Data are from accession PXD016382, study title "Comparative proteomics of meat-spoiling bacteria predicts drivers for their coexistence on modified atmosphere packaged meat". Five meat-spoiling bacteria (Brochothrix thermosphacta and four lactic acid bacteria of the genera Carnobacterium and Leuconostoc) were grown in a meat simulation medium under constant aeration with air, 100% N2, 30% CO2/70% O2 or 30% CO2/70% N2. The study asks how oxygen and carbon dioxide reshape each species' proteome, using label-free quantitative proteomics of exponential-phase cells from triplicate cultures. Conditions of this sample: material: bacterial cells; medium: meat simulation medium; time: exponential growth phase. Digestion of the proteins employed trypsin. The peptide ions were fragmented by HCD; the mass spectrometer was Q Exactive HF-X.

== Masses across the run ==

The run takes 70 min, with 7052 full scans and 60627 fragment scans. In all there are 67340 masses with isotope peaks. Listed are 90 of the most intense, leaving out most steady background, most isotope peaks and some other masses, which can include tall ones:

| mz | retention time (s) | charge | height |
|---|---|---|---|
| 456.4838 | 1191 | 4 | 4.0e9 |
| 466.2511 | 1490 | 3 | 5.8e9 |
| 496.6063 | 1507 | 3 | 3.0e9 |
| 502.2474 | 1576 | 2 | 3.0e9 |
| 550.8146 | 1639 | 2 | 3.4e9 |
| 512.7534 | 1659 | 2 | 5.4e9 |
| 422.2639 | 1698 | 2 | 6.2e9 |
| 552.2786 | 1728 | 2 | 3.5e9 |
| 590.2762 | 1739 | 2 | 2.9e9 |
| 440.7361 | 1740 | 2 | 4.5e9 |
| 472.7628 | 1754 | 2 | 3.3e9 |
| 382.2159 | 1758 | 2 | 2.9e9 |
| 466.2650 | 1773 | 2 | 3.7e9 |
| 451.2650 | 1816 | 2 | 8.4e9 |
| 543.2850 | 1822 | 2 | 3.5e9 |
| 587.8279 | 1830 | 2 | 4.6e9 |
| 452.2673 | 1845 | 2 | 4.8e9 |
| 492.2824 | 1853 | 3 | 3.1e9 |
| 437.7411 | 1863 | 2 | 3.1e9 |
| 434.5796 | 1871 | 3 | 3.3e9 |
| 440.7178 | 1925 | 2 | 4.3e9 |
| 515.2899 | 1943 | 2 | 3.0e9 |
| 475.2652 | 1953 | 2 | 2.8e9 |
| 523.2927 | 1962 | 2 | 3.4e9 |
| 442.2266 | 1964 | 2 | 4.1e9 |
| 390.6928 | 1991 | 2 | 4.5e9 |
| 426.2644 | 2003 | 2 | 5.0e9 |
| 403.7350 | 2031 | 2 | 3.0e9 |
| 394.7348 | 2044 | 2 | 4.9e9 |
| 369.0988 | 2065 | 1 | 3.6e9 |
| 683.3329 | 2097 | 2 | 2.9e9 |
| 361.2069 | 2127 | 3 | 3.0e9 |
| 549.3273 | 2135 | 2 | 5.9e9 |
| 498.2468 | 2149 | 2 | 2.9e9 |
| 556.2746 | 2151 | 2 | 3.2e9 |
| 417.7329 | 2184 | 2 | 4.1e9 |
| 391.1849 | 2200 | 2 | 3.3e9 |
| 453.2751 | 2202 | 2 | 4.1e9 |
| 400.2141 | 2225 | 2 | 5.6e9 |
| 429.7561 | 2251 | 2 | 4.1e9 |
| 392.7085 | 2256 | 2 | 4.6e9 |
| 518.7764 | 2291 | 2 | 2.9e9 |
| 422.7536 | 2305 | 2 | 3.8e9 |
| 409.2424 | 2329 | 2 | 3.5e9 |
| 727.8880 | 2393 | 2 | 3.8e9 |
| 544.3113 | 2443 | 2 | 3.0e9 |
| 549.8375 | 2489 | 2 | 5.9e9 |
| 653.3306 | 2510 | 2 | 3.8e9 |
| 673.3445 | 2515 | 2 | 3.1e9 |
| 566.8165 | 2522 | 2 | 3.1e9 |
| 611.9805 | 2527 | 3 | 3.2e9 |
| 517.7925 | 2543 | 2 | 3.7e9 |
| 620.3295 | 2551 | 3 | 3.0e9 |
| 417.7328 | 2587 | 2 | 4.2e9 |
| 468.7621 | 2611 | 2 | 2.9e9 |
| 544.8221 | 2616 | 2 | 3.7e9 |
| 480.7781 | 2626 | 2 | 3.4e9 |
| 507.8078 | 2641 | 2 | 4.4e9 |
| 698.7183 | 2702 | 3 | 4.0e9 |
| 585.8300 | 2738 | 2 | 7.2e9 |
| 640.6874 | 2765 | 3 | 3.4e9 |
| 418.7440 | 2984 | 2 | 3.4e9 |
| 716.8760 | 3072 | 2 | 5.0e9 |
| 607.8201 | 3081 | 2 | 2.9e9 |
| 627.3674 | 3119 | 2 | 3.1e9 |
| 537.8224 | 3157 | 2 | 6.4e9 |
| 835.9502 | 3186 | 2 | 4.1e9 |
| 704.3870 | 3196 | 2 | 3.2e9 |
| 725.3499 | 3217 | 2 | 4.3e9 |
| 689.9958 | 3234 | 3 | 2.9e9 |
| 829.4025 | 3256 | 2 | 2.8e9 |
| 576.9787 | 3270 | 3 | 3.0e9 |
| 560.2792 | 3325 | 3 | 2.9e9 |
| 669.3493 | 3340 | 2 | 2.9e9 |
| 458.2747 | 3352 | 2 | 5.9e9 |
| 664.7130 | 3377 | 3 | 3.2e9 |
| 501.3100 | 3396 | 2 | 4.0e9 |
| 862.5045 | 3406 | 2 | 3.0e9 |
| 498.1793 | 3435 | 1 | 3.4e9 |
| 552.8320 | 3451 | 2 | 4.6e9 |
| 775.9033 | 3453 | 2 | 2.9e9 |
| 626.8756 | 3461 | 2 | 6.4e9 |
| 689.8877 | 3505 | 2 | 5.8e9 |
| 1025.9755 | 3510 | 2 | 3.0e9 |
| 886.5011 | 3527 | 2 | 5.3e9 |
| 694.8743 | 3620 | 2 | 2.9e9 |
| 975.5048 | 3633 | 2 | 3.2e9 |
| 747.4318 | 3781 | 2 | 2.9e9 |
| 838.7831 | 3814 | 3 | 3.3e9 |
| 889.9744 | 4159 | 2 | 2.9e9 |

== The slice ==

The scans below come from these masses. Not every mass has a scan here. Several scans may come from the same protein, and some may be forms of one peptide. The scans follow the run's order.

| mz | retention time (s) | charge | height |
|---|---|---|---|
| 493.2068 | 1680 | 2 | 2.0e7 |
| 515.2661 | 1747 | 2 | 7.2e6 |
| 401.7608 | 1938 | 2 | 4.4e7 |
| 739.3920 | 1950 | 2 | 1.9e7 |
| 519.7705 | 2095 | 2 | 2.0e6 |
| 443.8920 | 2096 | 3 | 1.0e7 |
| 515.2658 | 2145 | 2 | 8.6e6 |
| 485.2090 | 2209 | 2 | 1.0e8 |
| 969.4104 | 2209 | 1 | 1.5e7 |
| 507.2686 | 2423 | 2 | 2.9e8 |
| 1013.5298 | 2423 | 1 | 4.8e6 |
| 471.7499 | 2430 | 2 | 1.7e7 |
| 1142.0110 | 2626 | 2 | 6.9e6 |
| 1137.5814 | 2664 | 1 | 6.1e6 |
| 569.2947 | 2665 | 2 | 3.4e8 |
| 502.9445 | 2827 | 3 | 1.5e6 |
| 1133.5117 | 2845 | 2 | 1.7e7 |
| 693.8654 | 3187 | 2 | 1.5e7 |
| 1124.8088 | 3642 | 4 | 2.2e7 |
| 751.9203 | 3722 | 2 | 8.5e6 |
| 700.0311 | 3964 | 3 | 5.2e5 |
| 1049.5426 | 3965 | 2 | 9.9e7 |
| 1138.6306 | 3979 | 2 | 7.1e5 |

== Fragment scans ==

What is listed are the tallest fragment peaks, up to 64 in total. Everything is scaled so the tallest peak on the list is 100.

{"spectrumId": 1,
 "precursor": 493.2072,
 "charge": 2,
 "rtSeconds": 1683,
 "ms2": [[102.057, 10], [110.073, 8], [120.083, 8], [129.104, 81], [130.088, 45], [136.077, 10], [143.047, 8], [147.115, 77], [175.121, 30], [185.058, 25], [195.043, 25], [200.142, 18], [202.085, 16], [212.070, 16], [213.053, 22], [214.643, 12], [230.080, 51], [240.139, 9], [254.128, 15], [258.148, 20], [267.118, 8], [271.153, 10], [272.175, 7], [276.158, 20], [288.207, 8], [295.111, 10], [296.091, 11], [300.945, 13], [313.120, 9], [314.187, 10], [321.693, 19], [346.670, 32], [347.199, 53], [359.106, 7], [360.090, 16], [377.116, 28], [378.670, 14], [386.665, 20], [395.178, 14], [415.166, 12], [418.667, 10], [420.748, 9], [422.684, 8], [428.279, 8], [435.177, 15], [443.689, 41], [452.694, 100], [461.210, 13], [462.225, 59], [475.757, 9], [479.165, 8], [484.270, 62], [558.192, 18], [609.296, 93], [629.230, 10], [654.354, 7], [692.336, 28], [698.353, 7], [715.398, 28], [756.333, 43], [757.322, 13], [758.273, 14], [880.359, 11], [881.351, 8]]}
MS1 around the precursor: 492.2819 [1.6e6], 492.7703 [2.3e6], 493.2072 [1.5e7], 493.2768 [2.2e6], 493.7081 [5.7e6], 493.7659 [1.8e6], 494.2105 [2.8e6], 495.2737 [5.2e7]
Putative IDs:
- DNM[Oxidation]FDAEK | high, 99%
Protein: Gluconokinase (gntK, A0AB35G0H5)
Fragment annotation: 609.296 [y5+], 129.104 [y1-H2O+], 147.115 [y1+], 462.225 [y4+], 347.199 [y3+], 230.080 [b2+], 130.088 [y1-NH3+], 756.333 [y6+], 346.670 [y6-CH4SO++], 377.116 [b3+], 692.336 [y6-CH4SO+], 213.053 [b2-NH3+], 276.158 [y2+], 258.148 [y2-H2O+], 202.085 [a2+], 212.070 [b2-H2O+], 360.090 [b3-NH3+], 378.670 [y6++], 461.210 [parent-CH4SO++], 102.057 [immonium E], 313.120 [b3-CH4SO+], 120.083 [immonium F], 359.106 [b3-H2O+]

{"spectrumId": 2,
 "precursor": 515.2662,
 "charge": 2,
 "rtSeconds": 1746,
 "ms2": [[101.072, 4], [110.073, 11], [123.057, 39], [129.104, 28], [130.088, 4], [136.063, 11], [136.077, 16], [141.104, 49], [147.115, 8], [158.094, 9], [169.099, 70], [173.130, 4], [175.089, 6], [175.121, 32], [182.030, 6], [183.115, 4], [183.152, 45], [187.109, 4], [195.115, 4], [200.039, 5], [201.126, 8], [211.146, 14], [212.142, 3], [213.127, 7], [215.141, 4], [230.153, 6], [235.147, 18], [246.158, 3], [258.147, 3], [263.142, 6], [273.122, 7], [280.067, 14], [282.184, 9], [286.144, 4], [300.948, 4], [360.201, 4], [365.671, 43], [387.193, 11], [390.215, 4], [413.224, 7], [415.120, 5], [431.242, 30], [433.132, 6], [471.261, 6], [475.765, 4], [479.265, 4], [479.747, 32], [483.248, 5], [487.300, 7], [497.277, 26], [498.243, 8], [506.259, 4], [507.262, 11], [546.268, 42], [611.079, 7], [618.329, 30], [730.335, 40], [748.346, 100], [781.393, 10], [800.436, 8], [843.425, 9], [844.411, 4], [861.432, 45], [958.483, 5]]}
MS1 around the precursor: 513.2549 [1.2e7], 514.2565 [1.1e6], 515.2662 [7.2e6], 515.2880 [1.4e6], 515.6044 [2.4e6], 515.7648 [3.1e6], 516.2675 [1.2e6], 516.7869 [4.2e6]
Putative IDs:
- APIW[Oxidation]DANAR | fairly high, 90%
Protein: Gluconokinase (gntK, A0AB35G0H5)
Fragment annotation: 748.346 [y6+], 169.099 [b2+], 141.104 [a2+], 861.432 [y7+], 183.152 [internal PI-CO], 365.671 [y6-H2O++], 546.268 [y5+], 730.335 [y6-H2O+], 175.121 [y1+], 479.747 [y8++], 431.242 [y4+], 211.146 [internal PI], 843.425 [y7-H2O+], 282.184 [b3+], 158.094 [y1-NH3+], 413.224 [internal PIW[Oxidation]], 958.483 [y8+], 506.259 [parent-H2O++], 360.201 [y3+], 844.411 [y7-NH3+], 246.158 [y2+]

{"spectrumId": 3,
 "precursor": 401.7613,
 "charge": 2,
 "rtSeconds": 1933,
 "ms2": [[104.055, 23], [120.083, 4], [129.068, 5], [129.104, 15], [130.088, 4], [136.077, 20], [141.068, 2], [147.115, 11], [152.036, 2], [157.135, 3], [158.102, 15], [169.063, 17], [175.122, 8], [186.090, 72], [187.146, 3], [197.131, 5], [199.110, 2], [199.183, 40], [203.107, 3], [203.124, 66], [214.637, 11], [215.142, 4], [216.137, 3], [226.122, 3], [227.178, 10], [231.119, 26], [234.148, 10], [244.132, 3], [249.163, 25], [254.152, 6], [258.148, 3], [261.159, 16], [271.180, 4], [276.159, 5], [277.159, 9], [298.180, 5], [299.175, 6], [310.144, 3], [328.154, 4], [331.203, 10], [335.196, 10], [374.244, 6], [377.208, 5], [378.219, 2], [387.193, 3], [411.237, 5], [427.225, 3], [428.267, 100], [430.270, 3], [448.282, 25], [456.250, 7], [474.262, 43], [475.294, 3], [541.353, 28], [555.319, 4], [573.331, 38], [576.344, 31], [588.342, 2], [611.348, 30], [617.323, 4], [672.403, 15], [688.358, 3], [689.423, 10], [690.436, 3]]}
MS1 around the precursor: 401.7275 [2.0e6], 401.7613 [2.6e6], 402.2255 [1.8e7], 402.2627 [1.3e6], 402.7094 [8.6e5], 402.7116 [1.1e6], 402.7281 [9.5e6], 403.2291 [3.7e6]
Putative IDs:
- LLTAVASK | fairly high, 95%
Protein: ABC transporter substrate-binding protein (BTBSAS_30005, A0A1D2K3Y3, Brochothrix thermosphacta)
Fragment annotation: 199.183 [a2+], 576.344 [y6+], 129.104 [y1-H2O+], 672.403 [y7-NH3+], 147.115 [y1+], 234.148 [y2+], 227.178 [b2+], 689.423 [y7+], 130.088 [y1-NH3+], 475.294 [y5+], 216.137 [y2-H2O+]

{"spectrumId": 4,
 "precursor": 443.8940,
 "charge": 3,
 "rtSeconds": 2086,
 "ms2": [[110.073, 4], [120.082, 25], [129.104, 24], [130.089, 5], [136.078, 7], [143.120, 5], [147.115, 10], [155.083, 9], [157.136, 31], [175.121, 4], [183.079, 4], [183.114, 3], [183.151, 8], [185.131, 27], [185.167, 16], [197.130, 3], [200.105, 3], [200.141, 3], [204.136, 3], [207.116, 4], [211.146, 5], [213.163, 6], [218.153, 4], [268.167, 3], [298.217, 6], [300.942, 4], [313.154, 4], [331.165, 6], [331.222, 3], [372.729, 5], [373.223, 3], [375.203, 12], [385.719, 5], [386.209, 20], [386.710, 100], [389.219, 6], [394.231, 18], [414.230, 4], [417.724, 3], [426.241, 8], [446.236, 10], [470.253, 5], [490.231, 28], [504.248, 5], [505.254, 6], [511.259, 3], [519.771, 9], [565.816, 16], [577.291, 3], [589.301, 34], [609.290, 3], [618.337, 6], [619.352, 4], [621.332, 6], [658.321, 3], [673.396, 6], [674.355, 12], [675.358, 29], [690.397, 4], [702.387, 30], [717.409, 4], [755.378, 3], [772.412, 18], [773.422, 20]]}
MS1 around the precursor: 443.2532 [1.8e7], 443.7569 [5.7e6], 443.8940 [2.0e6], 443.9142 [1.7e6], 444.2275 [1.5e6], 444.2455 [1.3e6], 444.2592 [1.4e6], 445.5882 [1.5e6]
Putative IDs:
- GSFFGLNHGHTR | high, 99%
Protein: Gluconokinase (gntK, A0AB35G0H5)
Fragment annotation: 589.301 [y5-H2O+], 120.082 [immonium F], 446.236 [y8++], 519.771 [y9++], 470.253 [y4+], 175.121 [y1+], 207.116 [y3++], 110.073 [immonium H], 417.724 [y7++], 511.259 [y9-NH3++]
Further peaks fit a co-eluting peptide: LPGIDGNAK (2+), giving 147.115 [y1+], 211.146 [b2+], 218.153 [y2+], 268.167 [b3+], 389.219 [y4+], 504.248 [y5+], 674.355 [y7+]

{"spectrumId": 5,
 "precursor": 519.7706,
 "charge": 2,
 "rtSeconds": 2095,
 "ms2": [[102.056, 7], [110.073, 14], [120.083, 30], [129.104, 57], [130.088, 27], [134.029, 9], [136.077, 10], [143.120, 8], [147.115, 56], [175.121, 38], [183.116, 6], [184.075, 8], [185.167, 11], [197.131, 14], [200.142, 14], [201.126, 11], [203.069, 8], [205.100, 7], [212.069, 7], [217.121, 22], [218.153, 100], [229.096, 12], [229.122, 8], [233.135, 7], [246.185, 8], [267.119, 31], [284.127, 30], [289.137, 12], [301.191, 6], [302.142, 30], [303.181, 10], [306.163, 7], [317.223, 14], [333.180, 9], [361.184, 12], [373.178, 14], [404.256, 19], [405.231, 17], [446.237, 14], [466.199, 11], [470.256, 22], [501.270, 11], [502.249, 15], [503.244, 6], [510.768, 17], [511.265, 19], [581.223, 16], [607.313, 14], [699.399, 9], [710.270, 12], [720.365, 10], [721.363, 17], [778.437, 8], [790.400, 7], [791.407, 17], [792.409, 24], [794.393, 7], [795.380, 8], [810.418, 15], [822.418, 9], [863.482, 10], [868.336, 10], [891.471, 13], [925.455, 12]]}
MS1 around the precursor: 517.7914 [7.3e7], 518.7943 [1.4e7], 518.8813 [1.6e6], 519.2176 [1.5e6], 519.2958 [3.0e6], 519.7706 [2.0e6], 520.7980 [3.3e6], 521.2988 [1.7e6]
Against scan 4, the neutral mass is about 291.13 Da lighter. The two peak together, so the shorter may have broken off the longer in the ion source. Recurring here: that scan's y1+, y4+ and y8++.
Putative IDs:
- FGLNHGHTR | high, 99%
Protein: Gluconokinase (gntK, A0AB35G0H5)
Fragment annotation: 175.121 [y1+], 120.083 [immonium F], 470.256 [y4+], 511.265 [parent-NH3++], 510.768 [parent-H2O++], 721.363 [y6+], 607.313 [y5+], 446.237 [y8++], 110.073 [immonium H], 891.471 [y8+], 361.184 [y6++], 205.100 [b2+]

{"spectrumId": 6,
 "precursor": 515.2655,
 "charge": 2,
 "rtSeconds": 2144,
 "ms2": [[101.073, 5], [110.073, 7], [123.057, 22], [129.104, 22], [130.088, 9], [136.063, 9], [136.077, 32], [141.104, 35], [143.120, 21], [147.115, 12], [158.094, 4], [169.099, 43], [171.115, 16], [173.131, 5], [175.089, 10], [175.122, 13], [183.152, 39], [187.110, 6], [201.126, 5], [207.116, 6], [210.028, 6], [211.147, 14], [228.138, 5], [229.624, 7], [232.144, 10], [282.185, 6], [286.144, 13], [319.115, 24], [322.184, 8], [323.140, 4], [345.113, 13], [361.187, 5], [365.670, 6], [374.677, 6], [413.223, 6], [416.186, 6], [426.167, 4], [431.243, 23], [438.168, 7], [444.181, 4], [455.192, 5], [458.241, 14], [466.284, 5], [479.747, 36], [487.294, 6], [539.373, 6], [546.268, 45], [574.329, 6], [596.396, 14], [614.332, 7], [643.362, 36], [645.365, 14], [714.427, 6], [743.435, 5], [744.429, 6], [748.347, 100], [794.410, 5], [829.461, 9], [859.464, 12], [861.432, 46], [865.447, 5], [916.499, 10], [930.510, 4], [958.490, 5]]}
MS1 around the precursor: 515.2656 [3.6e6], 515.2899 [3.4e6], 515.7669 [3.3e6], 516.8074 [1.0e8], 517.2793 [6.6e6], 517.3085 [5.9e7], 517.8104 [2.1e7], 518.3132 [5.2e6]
Same precursor as scan 2, but 7 min later. Recurring here: that scan's b3+, y1+, y4+, y5+, y6+, y7+, y8+ and y8++.
Putative IDs:
- APIW[Oxidation]DANAR | fairly high, 90%
Protein: Gluconokinase (gntK, A0AB35G0H5)
Fragment annotation: 748.347 [y6+], 861.432 [y7+], 546.268 [y5+], 169.099 [b2+], 183.152 [internal PI-CO], 479.747 [y8++], 141.104 [a2+], 431.243 [y4+], 211.147 [internal PI], 175.122 [y1+], 282.185 [b3+], 374.677 [y6++], 413.223 [internal PIW[Oxidation]], 365.670 [y6-H2O++], 958.490 [y8+], 158.094 [y1-NH3+]

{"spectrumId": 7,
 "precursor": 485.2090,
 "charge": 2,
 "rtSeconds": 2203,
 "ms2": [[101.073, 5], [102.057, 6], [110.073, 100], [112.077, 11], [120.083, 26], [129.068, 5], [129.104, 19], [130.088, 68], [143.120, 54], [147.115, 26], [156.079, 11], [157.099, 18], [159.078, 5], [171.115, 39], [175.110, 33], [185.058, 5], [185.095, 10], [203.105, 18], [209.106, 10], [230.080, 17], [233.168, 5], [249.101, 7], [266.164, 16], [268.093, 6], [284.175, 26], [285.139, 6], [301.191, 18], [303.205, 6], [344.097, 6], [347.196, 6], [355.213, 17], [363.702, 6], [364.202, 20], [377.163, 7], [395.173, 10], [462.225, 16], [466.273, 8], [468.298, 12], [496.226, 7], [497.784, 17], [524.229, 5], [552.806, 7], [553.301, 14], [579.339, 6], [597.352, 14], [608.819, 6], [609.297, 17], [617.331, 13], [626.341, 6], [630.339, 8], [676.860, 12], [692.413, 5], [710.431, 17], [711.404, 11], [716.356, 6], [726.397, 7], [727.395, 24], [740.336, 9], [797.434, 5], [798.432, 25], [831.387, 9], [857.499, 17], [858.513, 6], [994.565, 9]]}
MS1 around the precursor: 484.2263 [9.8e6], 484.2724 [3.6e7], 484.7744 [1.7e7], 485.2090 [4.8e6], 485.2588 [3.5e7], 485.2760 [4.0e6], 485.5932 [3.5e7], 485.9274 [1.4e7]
Against scan 1, the neutral mass is about 16.00 Da lighter. Shared peaks include scan 1's b2+, y1+, y3+, y4+ and y5+. Moved by the same mass: scan 1's y6+ to 740.336.
Putative IDs:
- DNMFDAEK | high, 99%
Protein: Gluconokinase (gntK, A0AB35G0H5)
Fragment annotation: 130.088 [y1-NH3+], 120.083 [immonium F], 147.115 [y1+], 129.104 [y1-H2O+], 609.297 [y5+], 230.080 [b2+], 462.225 [y4+], 740.336 [y6+], 102.057 [immonium E], 347.196 [y3+], 344.097 [b3-NH3+]
Further peaks fit a co-eluting peptide: TTEQHFLEIAHK (3+), giving 203.105 [b2+], 284.175 [y2+], 355.213 [y3+], 468.298 [y4+], 710.431 [y6+], 857.499 [y7+], 994.565 [y8+]

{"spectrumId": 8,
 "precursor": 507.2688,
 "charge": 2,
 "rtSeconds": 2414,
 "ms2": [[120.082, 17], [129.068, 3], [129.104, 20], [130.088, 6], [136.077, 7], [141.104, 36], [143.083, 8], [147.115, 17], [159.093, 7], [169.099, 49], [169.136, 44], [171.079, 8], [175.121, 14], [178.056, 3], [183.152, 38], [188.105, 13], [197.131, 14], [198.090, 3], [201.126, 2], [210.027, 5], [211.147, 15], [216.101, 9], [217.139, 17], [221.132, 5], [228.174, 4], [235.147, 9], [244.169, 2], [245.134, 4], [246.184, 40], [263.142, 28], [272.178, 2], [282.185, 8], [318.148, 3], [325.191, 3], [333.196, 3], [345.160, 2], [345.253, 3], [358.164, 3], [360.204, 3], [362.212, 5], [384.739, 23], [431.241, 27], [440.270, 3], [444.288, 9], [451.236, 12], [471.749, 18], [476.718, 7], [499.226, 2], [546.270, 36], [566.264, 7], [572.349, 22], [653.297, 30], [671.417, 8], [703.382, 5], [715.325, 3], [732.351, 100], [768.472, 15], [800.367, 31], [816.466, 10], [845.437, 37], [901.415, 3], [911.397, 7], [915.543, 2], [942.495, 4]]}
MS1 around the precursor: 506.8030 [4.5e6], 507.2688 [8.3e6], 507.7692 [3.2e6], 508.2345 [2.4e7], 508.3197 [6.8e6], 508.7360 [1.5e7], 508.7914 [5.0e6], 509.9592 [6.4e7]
Relative to scan 6, this peptide measures about 15.99 Da lighter. The peaks in common include that scan's b2+, b3+, y1+, y4+ and y5+. Shifted by that mass, divided by the ion's charge: that scan's y6+ to 732.351, y7+ to 845.437, y8+ to 942.495, y8++ to 471.749.
Putative IDs:
- APIWDANAR | high, 99%
Protein: Gluconokinase (gntK, A0AB35G0H5)
Fragment annotation: 732.351 [y6+], 169.099 [b2+], 845.437 [y7+], 141.104 [a2+], 546.270 [y5+], 431.241 [y4+], 471.749 [y8++], 175.121 [y1+], 282.185 [b3+], 159.093 [immonium W], 942.495 [y8+], 358.164 [y6-NH3++], 360.204 [y3+], 715.325 [y6-NH3+]
Further peaks fit a co-eluting peptide: NTFSDFER (2+), giving 216.101 [b2+], 451.236 [y3+], 566.264 [y4+], 653.297 [y5+], 800.367 [y6+], 901.415 [y7+]

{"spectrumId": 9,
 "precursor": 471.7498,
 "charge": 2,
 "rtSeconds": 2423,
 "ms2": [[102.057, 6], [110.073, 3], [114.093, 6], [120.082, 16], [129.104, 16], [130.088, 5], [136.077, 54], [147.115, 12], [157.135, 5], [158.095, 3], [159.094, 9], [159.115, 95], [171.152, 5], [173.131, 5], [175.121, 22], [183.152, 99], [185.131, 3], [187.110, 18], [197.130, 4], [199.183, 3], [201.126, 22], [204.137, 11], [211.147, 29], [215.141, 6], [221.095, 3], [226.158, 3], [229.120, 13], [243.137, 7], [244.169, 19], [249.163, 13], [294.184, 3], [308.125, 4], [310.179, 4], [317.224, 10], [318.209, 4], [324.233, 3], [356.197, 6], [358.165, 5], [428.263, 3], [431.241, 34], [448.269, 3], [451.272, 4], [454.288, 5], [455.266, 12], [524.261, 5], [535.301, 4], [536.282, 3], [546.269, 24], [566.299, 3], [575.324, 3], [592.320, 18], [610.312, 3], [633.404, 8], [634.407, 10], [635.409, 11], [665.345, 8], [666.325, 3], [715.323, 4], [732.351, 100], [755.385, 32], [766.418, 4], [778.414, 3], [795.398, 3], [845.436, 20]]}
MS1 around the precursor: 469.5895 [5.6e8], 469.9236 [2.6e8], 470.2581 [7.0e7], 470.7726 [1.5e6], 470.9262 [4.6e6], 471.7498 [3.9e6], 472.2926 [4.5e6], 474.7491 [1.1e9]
Compared with scan 8, the neutral mass is about 71.04 Da lighter. Shared peaks include that scan's y1+, y4+, y5+, y6+ and y7+. Shifted by that mass: scan 8's b3+ to 211.147 (b2+ here).
Putative IDs:
- PIWDANAR | fairly high, 95%
Protein: Gluconokinase (gntK, A0AB35G0H5)
Fragment annotation: 732.351 [y6+], 183.152 [a2+], 431.241 [y4+], 211.147 [b2+], 546.269 [y5+], 175.121 [y1+], 845.436 [y7+], 159.094 [immonium W], 358.165 [y6-NH3++], 715.323 [y6-NH3+], 158.095 [y1-NH3+]

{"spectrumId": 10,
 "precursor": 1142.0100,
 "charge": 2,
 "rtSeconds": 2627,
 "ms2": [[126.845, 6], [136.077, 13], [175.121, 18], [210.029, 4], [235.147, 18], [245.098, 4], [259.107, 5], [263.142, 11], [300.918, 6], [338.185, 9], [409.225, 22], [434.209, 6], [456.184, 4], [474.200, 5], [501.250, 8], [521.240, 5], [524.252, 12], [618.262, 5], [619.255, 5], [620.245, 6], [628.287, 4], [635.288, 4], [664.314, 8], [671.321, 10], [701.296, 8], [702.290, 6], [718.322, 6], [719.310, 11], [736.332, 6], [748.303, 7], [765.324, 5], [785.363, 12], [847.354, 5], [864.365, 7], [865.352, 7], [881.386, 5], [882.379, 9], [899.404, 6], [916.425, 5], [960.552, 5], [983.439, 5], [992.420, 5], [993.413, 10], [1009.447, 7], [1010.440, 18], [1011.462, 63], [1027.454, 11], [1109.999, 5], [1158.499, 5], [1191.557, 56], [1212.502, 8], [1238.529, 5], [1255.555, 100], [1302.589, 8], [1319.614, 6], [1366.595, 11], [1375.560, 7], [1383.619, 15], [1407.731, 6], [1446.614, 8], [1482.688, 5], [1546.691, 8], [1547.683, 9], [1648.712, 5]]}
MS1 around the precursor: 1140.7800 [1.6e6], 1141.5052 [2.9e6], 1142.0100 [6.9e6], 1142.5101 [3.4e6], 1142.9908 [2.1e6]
Putative IDs:
- YVGNSNTYQPM[Oxidation]PENFDAYR selected as M+1 | high, 99%
Protein: Gluconokinase (gntK, A0AB35G0H5)
Fragment annotation: 1255.555 [y10+], 1011.462 [y8+], 1191.557 [y10-CH4SO+], 409.225 [y3+], 235.147 [a2+], 1010.440 [y17++], 175.121 [y1+], 1383.619 [y11+], 136.077 [immonium Y], 785.363 [y6+], 524.252 [y4+], 263.142 [b2+], 719.310 [b7-NH3+], 1366.595 [y11-NH3+], 1027.454 [b9+], 671.321 [y5+], 338.185 [y2+], 882.379 [b8-NH3+], 1547.683 [b14-CH4SO+], 1546.691 [y12+], 1009.447 [b9-H2O+], 1319.614 [y11-CH4SO+], 718.322 [b7-H2O+], 736.332 [b7+], 899.404 [b8+], 434.209 [b4+], 765.324 [y12-NH3++], 618.262 [b6-NH3+], 1482.688 [y12-CH4SO+], 881.386 [y14++], 521.240 [b5+], 259.107 [internal GNS], 1158.499 [y9+], 1238.529 [y10-NH3+], 245.098 [internal PM[Oxidation]], 635.288 [b6+], 628.287 [y10++]

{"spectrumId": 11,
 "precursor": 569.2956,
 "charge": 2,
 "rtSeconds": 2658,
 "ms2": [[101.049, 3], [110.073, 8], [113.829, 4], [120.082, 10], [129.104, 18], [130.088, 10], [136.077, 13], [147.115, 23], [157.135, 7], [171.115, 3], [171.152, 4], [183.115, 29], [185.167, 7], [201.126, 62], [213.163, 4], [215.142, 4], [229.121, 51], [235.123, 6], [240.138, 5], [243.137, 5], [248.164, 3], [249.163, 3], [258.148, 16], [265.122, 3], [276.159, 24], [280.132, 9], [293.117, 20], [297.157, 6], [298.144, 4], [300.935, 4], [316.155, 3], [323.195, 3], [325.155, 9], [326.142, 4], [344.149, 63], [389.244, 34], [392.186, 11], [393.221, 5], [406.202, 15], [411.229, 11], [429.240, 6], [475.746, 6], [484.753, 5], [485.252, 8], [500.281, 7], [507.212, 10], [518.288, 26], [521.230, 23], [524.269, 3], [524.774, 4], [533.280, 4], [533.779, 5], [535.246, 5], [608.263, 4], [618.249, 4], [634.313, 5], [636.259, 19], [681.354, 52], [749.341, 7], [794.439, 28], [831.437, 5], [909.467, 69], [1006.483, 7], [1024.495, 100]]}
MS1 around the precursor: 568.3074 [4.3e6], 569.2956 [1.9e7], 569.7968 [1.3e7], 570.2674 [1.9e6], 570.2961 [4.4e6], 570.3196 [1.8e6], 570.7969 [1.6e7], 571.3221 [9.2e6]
Putative IDs:
- IDDLYEIEK | high, 99%
Protein: Gluconokinase (gntK, A0AB35G0H5)
Fragment annotation: 1024.495 [y8+], 909.467 [y7+], 344.149 [b3+], 201.126 [a2+], 681.354 [y5+], 229.121 [b2+], 389.244 [y3+], 794.439 [y6+], 518.288 [y4+], 276.159 [y2+], 521.230 [internal DLYE], 147.115 [y1+], 293.117 [internal YE], 129.104 [y1-H2O+], 258.148 [y2-H2O+], 406.202 [internal LYE], 136.077 [immonium Y], 392.186 [internal DLY], 507.212 [internal DDLY], 130.088 [y1-NH3+], 500.281 [y4-H2O+], 749.341 [b6+], 1006.483 [y8-H2O+], 243.137 [internal EI], 535.246 [internal YEIE], 326.142 [b3-H2O+], 215.142 [internal EI-CO], 265.122 [internal YE-CO], 316.155 [a3+]

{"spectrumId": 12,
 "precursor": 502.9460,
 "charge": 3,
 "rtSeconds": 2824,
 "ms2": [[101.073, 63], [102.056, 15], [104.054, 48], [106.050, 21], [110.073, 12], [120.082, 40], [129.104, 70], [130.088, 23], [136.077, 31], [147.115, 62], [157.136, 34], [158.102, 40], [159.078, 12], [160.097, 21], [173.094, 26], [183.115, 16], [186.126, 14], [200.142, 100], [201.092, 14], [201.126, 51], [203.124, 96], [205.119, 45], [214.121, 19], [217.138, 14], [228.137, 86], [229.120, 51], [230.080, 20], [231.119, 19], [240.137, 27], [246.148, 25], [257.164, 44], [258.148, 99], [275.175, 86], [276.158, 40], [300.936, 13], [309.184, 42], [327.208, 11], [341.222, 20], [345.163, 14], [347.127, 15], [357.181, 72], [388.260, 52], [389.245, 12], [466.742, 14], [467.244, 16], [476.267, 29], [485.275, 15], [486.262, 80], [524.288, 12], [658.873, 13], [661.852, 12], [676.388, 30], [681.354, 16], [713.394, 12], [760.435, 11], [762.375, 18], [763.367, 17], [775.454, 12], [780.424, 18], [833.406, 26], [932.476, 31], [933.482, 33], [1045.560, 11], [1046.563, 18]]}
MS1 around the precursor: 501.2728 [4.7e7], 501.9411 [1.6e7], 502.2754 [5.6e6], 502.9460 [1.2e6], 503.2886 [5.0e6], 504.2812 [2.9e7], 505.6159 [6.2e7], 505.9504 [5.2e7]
Relative to scan 11, this peptide measures about 369.24 Da heavier. The peaks in common include that scan's y1+, y2+, y3+ and y5+. Shifted by that mass: that scan's b3+ to 713.394 (b7+ here).
Putative IDs:
- ALGKIDDLYEIEK | fairly high, 95%
Protein: Gluconokinase (gntK, A0AB35G0H5)
Fragment annotation: 258.148 [y2-H2O+], 129.104 [y1-H2O+], 147.115 [y1+], 276.158 [y2+], 157.136 [a2+], 136.077 [immonium Y], 130.088 [y1-NH3+], 681.354 [y5+], 102.056 [immonium E], 389.245 [y3+], 661.852 [y11++], 713.394 [b7+]

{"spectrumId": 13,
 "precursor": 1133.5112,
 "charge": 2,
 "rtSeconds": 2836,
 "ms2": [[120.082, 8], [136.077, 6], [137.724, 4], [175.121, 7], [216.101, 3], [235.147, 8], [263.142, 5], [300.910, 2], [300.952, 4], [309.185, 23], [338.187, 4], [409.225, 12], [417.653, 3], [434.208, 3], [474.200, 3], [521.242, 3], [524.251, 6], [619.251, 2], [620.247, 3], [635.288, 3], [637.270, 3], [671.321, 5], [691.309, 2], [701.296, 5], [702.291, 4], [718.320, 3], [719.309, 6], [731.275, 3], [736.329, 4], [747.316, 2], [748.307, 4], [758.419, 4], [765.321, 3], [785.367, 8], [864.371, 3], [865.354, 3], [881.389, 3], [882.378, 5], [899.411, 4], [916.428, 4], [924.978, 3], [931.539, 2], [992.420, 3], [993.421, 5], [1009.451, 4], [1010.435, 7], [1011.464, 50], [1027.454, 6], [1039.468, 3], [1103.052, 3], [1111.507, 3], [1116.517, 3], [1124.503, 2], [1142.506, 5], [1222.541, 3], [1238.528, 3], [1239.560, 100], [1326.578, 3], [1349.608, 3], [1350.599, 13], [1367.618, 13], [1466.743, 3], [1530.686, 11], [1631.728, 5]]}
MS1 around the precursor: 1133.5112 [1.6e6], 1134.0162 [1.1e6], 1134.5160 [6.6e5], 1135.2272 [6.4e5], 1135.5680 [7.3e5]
Putative IDs:
- YVGNSNTYQPMPENFDAYR | high, 99%
Protein: Gluconokinase (gntK, A0AB35G0H5)
Fragment annotation: 1239.560 [y10+], 1011.464 [y8+], 1350.599 [y11-NH3+], 1367.618 [y11+], 409.225 [y3+], 1530.686 [y12+], 235.147 [a2+], 120.082 [immonium F], 785.367 [y6+], 1010.435 [b9-NH3+], 175.121 [y1+], 524.251 [y4+], 1027.454 [b9+], 136.077 [immonium Y], 719.309 [b7-NH3+], 882.378 [b8-NH3+], 1631.728 [y13+], 671.321 [y5+], 1142.506 [y9+], 263.142 [b2+], 899.411 [b8+], 736.329 [b7+], 1009.451 [b9-H2O+], 338.187 [y2+], 718.320 [b7-H2O+], 216.101 [internal NT], 881.389 [b8-H2O+], 635.288 [b6+], 434.208 [b4+], 521.242 [b5+], 1222.541 [y10-NH3+], 1349.608 [y11-H2O+], 1238.528 [b11-NH3+], 1124.503 [b10+]

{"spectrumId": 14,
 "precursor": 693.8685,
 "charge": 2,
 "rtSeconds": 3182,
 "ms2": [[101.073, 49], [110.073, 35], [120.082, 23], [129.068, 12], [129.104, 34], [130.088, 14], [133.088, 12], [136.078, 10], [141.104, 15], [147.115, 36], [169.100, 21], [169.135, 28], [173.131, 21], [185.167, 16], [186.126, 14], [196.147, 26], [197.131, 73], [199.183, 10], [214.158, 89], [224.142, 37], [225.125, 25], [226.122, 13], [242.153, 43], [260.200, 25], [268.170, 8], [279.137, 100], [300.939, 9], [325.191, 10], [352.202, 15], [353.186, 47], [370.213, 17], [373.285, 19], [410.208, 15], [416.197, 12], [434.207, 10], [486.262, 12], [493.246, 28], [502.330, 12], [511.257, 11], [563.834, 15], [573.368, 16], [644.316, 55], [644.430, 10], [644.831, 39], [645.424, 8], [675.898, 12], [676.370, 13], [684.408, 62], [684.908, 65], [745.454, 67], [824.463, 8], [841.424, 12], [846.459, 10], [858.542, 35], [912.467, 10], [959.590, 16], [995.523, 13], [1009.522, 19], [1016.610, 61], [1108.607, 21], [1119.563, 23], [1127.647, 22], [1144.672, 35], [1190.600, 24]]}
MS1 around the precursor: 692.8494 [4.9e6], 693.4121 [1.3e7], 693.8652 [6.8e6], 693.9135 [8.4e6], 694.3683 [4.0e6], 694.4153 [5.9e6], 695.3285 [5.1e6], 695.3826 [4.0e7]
Putative IDs:
- VPAGSEGLIFHPY | high, 99%
Protein: Gluconokinase (gntK, A0AB35G0H5)
Fragment annotation: 279.137 [y2+], 197.131 [b2+], 110.073 [immonium H], 169.135 [a2+], 1190.600 [y11+], 120.082 [immonium F], 1119.563 [y10+], 226.122 [internal PAG], 416.197 [y3+], 846.459 [y7+], 136.078 [immonium Y], 325.191 [b4+], 824.463 [b9+], 268.170 [b3+]

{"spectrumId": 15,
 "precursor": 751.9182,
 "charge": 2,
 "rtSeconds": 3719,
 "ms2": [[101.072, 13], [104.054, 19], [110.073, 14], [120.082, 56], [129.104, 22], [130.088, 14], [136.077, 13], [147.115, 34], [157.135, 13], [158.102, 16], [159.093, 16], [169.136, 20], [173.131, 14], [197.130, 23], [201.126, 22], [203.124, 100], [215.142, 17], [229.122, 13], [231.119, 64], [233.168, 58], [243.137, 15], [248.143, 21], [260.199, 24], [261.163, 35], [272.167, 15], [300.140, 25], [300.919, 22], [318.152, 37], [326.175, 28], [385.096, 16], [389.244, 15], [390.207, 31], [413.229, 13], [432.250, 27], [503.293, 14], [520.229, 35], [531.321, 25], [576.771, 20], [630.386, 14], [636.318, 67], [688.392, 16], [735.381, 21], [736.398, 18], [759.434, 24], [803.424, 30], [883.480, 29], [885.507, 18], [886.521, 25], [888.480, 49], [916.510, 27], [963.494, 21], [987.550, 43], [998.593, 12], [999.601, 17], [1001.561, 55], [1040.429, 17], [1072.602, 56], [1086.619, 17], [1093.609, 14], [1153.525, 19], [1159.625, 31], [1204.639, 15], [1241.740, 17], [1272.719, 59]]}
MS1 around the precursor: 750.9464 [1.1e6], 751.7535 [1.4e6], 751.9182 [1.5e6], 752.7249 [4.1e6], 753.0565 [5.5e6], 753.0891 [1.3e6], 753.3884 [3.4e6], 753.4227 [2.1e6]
Putative IDs:
- MVSLALEEVVGDLK | high, 99%
Protein: Gluconokinase (gntK, A0AB35G0H5)
Fragment annotation: 203.124 [a2+], 231.119 [b2+], 1272.719 [y12+], 1072.602 [y10+], 1001.561 [y9+], 888.480 [y8+], 318.152 [b3+], 147.115 [y1+], 432.250 [y4+], 300.140 [b3-H2O+], 531.321 [y5+], 759.434 [y7+], 260.199 [y2+], 129.104 [y1-H2O+], 104.054 [immonium M], 630.386 [y6+], 130.088 [y1-NH3+], 413.229 [b4-H2O+]

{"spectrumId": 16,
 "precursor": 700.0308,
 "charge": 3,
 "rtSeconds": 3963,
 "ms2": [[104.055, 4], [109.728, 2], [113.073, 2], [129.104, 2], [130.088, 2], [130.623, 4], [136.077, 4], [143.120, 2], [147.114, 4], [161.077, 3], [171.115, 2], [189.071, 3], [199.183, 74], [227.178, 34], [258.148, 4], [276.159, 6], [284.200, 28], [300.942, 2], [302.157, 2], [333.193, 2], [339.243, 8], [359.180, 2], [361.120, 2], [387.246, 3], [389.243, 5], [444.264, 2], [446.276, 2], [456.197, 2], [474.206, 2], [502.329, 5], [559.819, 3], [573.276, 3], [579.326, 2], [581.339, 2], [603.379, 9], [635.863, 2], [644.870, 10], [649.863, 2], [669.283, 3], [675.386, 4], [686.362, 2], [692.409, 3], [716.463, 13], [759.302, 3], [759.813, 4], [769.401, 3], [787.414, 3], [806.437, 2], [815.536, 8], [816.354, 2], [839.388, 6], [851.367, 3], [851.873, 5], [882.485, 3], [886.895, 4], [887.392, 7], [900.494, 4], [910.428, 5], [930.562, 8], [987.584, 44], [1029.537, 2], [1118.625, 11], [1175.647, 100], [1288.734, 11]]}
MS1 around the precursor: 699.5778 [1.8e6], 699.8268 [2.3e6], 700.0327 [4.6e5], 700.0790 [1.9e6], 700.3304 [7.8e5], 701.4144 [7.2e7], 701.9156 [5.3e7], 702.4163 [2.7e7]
Putative IDs:
- STAALLGTDAYDLMTQIASR | low, 60%
- something else | low, 40%
Protein: Gluconokinase (gntK, A0AB35G0H5), if the peptide is right
Fragment annotation: 104.055 [immonium M], 136.077 [immonium Y], 675.386 [y6+], 333.193 [y3+], 446.276 [y4+]

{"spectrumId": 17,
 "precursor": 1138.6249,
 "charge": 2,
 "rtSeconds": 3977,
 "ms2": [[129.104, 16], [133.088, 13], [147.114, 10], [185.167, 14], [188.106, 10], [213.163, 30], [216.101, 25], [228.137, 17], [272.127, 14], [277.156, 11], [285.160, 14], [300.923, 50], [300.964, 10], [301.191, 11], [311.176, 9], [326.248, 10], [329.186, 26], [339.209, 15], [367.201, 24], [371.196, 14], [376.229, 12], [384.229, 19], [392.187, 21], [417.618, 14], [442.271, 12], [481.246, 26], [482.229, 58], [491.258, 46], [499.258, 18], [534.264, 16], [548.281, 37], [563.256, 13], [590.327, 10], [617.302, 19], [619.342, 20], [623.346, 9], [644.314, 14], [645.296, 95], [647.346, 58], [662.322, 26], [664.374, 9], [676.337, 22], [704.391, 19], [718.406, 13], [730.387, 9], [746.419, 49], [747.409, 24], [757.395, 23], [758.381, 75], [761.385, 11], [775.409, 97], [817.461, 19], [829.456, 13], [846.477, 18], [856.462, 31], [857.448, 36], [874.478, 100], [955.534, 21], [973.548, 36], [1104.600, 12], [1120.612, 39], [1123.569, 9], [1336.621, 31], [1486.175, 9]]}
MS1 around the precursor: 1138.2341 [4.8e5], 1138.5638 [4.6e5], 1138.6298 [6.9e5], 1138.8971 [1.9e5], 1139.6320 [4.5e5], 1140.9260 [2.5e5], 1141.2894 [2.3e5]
Putative IDs: unknown

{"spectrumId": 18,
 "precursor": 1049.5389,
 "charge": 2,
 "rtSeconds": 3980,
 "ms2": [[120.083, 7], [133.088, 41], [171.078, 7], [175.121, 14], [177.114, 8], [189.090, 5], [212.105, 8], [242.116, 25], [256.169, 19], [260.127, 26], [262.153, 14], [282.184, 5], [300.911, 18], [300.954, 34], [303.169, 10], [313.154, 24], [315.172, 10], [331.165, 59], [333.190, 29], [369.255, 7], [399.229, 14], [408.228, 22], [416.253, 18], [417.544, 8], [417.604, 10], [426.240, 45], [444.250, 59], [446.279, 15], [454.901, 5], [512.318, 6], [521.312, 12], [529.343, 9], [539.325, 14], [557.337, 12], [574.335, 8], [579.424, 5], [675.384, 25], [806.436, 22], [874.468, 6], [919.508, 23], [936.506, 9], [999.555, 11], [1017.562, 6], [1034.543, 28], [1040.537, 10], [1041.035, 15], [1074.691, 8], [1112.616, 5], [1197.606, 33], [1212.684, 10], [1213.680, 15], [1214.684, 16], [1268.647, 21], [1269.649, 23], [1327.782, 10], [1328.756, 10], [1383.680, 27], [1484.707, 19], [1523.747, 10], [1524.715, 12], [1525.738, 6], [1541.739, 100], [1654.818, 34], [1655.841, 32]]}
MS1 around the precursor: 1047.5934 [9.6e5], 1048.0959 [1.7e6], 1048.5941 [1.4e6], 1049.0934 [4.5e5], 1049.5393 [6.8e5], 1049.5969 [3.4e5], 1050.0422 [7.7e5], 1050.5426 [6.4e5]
Putative IDs:
- STAALLGTDAYDLMTQIASR | high, 99%
Protein: Gluconokinase (gntK, A0AB35G0H5)
Fragment annotation: 1541.739 [y14+], 444.250 [b5+], 331.165 [b4+], 426.240 [b5-H2O+], 1654.818 [y15+], 1197.606 [y10+], 333.190 [y3+], 1034.543 [y9+], 1383.680 [y12+], 260.127 [b3+], 242.116 [b3-H2O+], 675.384 [y6+], 313.154 [b4-H2O+], 919.508 [y8+], 1269.649 [y11+ M+1], 806.436 [y7+], 1268.647 [y11+], 256.169 [internal AAL], 1484.707 [y13+], 416.253 [a5+], 1041.035 [parent-NH3++], 446.279 [y4+], 539.325 [b6-H2O+], 262.153 [y2+], 175.121 [y1+], 557.337 [b6+], 1524.715 [b15+], 1523.747 [y14-H2O+], 303.169 [a4+], 1040.537 [parent-H2O++], 529.343 [a6+], 574.335 [y5+], 171.078 [b2-H2O+], 369.255 [internal AALL], 189.090 [b2+]

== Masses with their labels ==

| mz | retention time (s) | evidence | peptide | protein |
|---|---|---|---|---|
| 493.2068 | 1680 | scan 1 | DNM[Oxidation]FDAEK | gntK |
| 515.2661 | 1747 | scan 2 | APIW[Oxidation]DANAR | gntK |
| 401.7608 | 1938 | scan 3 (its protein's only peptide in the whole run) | LLTAVASK | ABC transporter substrate-binding protein (A0A1D2K3Y3) (rests on one peptide) |
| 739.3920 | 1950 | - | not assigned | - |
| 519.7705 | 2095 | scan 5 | FGLNHGHTR | gntK |
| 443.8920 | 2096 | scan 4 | GSFFGLNHGHTR | gntK |
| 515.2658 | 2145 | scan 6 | APIW[Oxidation]DANAR | gntK |
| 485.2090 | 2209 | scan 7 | DNMFDAEK | gntK |
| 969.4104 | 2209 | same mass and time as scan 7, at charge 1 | DNMFDAEK | gntK |
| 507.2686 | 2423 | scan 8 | APIWDANAR | gntK |
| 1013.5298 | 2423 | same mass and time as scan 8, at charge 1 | APIWDANAR | gntK |
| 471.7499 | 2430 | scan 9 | PIWDANAR | gntK |
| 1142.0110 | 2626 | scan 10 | YVGNSNTYQPM[Oxidation]PENFDAYR selected as M+1 | gntK |
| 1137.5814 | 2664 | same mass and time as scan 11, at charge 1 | IDDLYEIEK | gntK |
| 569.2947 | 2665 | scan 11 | IDDLYEIEK | gntK |
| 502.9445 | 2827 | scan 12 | ALGKIDDLYEIEK | gntK |
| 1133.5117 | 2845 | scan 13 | YVGNSNTYQPMPENFDAYR | gntK |
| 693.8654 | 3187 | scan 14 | VPAGSEGLIFHPY | gntK |
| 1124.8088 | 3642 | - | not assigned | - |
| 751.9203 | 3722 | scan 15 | MVSLALEEVVGDLK | gntK |
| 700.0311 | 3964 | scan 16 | STAALLGTDAYDLMTQIASR (uncertain) | gntK, if the peptide is right |
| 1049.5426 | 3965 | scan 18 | STAALLGTDAYDLMTQIASR | gntK |
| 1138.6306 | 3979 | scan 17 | not assigned | - |

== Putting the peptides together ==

- Scans 1, 2, 4, 5, 6, 7, 8, 9, 10, 11, 12, 13, 14, 15 and 18: 11 peptides of Gluconokinase (gntK, A0AB35G0H5). These scans cover residues 310-350, 356-376, 393-406 and 452-483 of its 512 residues. Scan 16 may belong here too.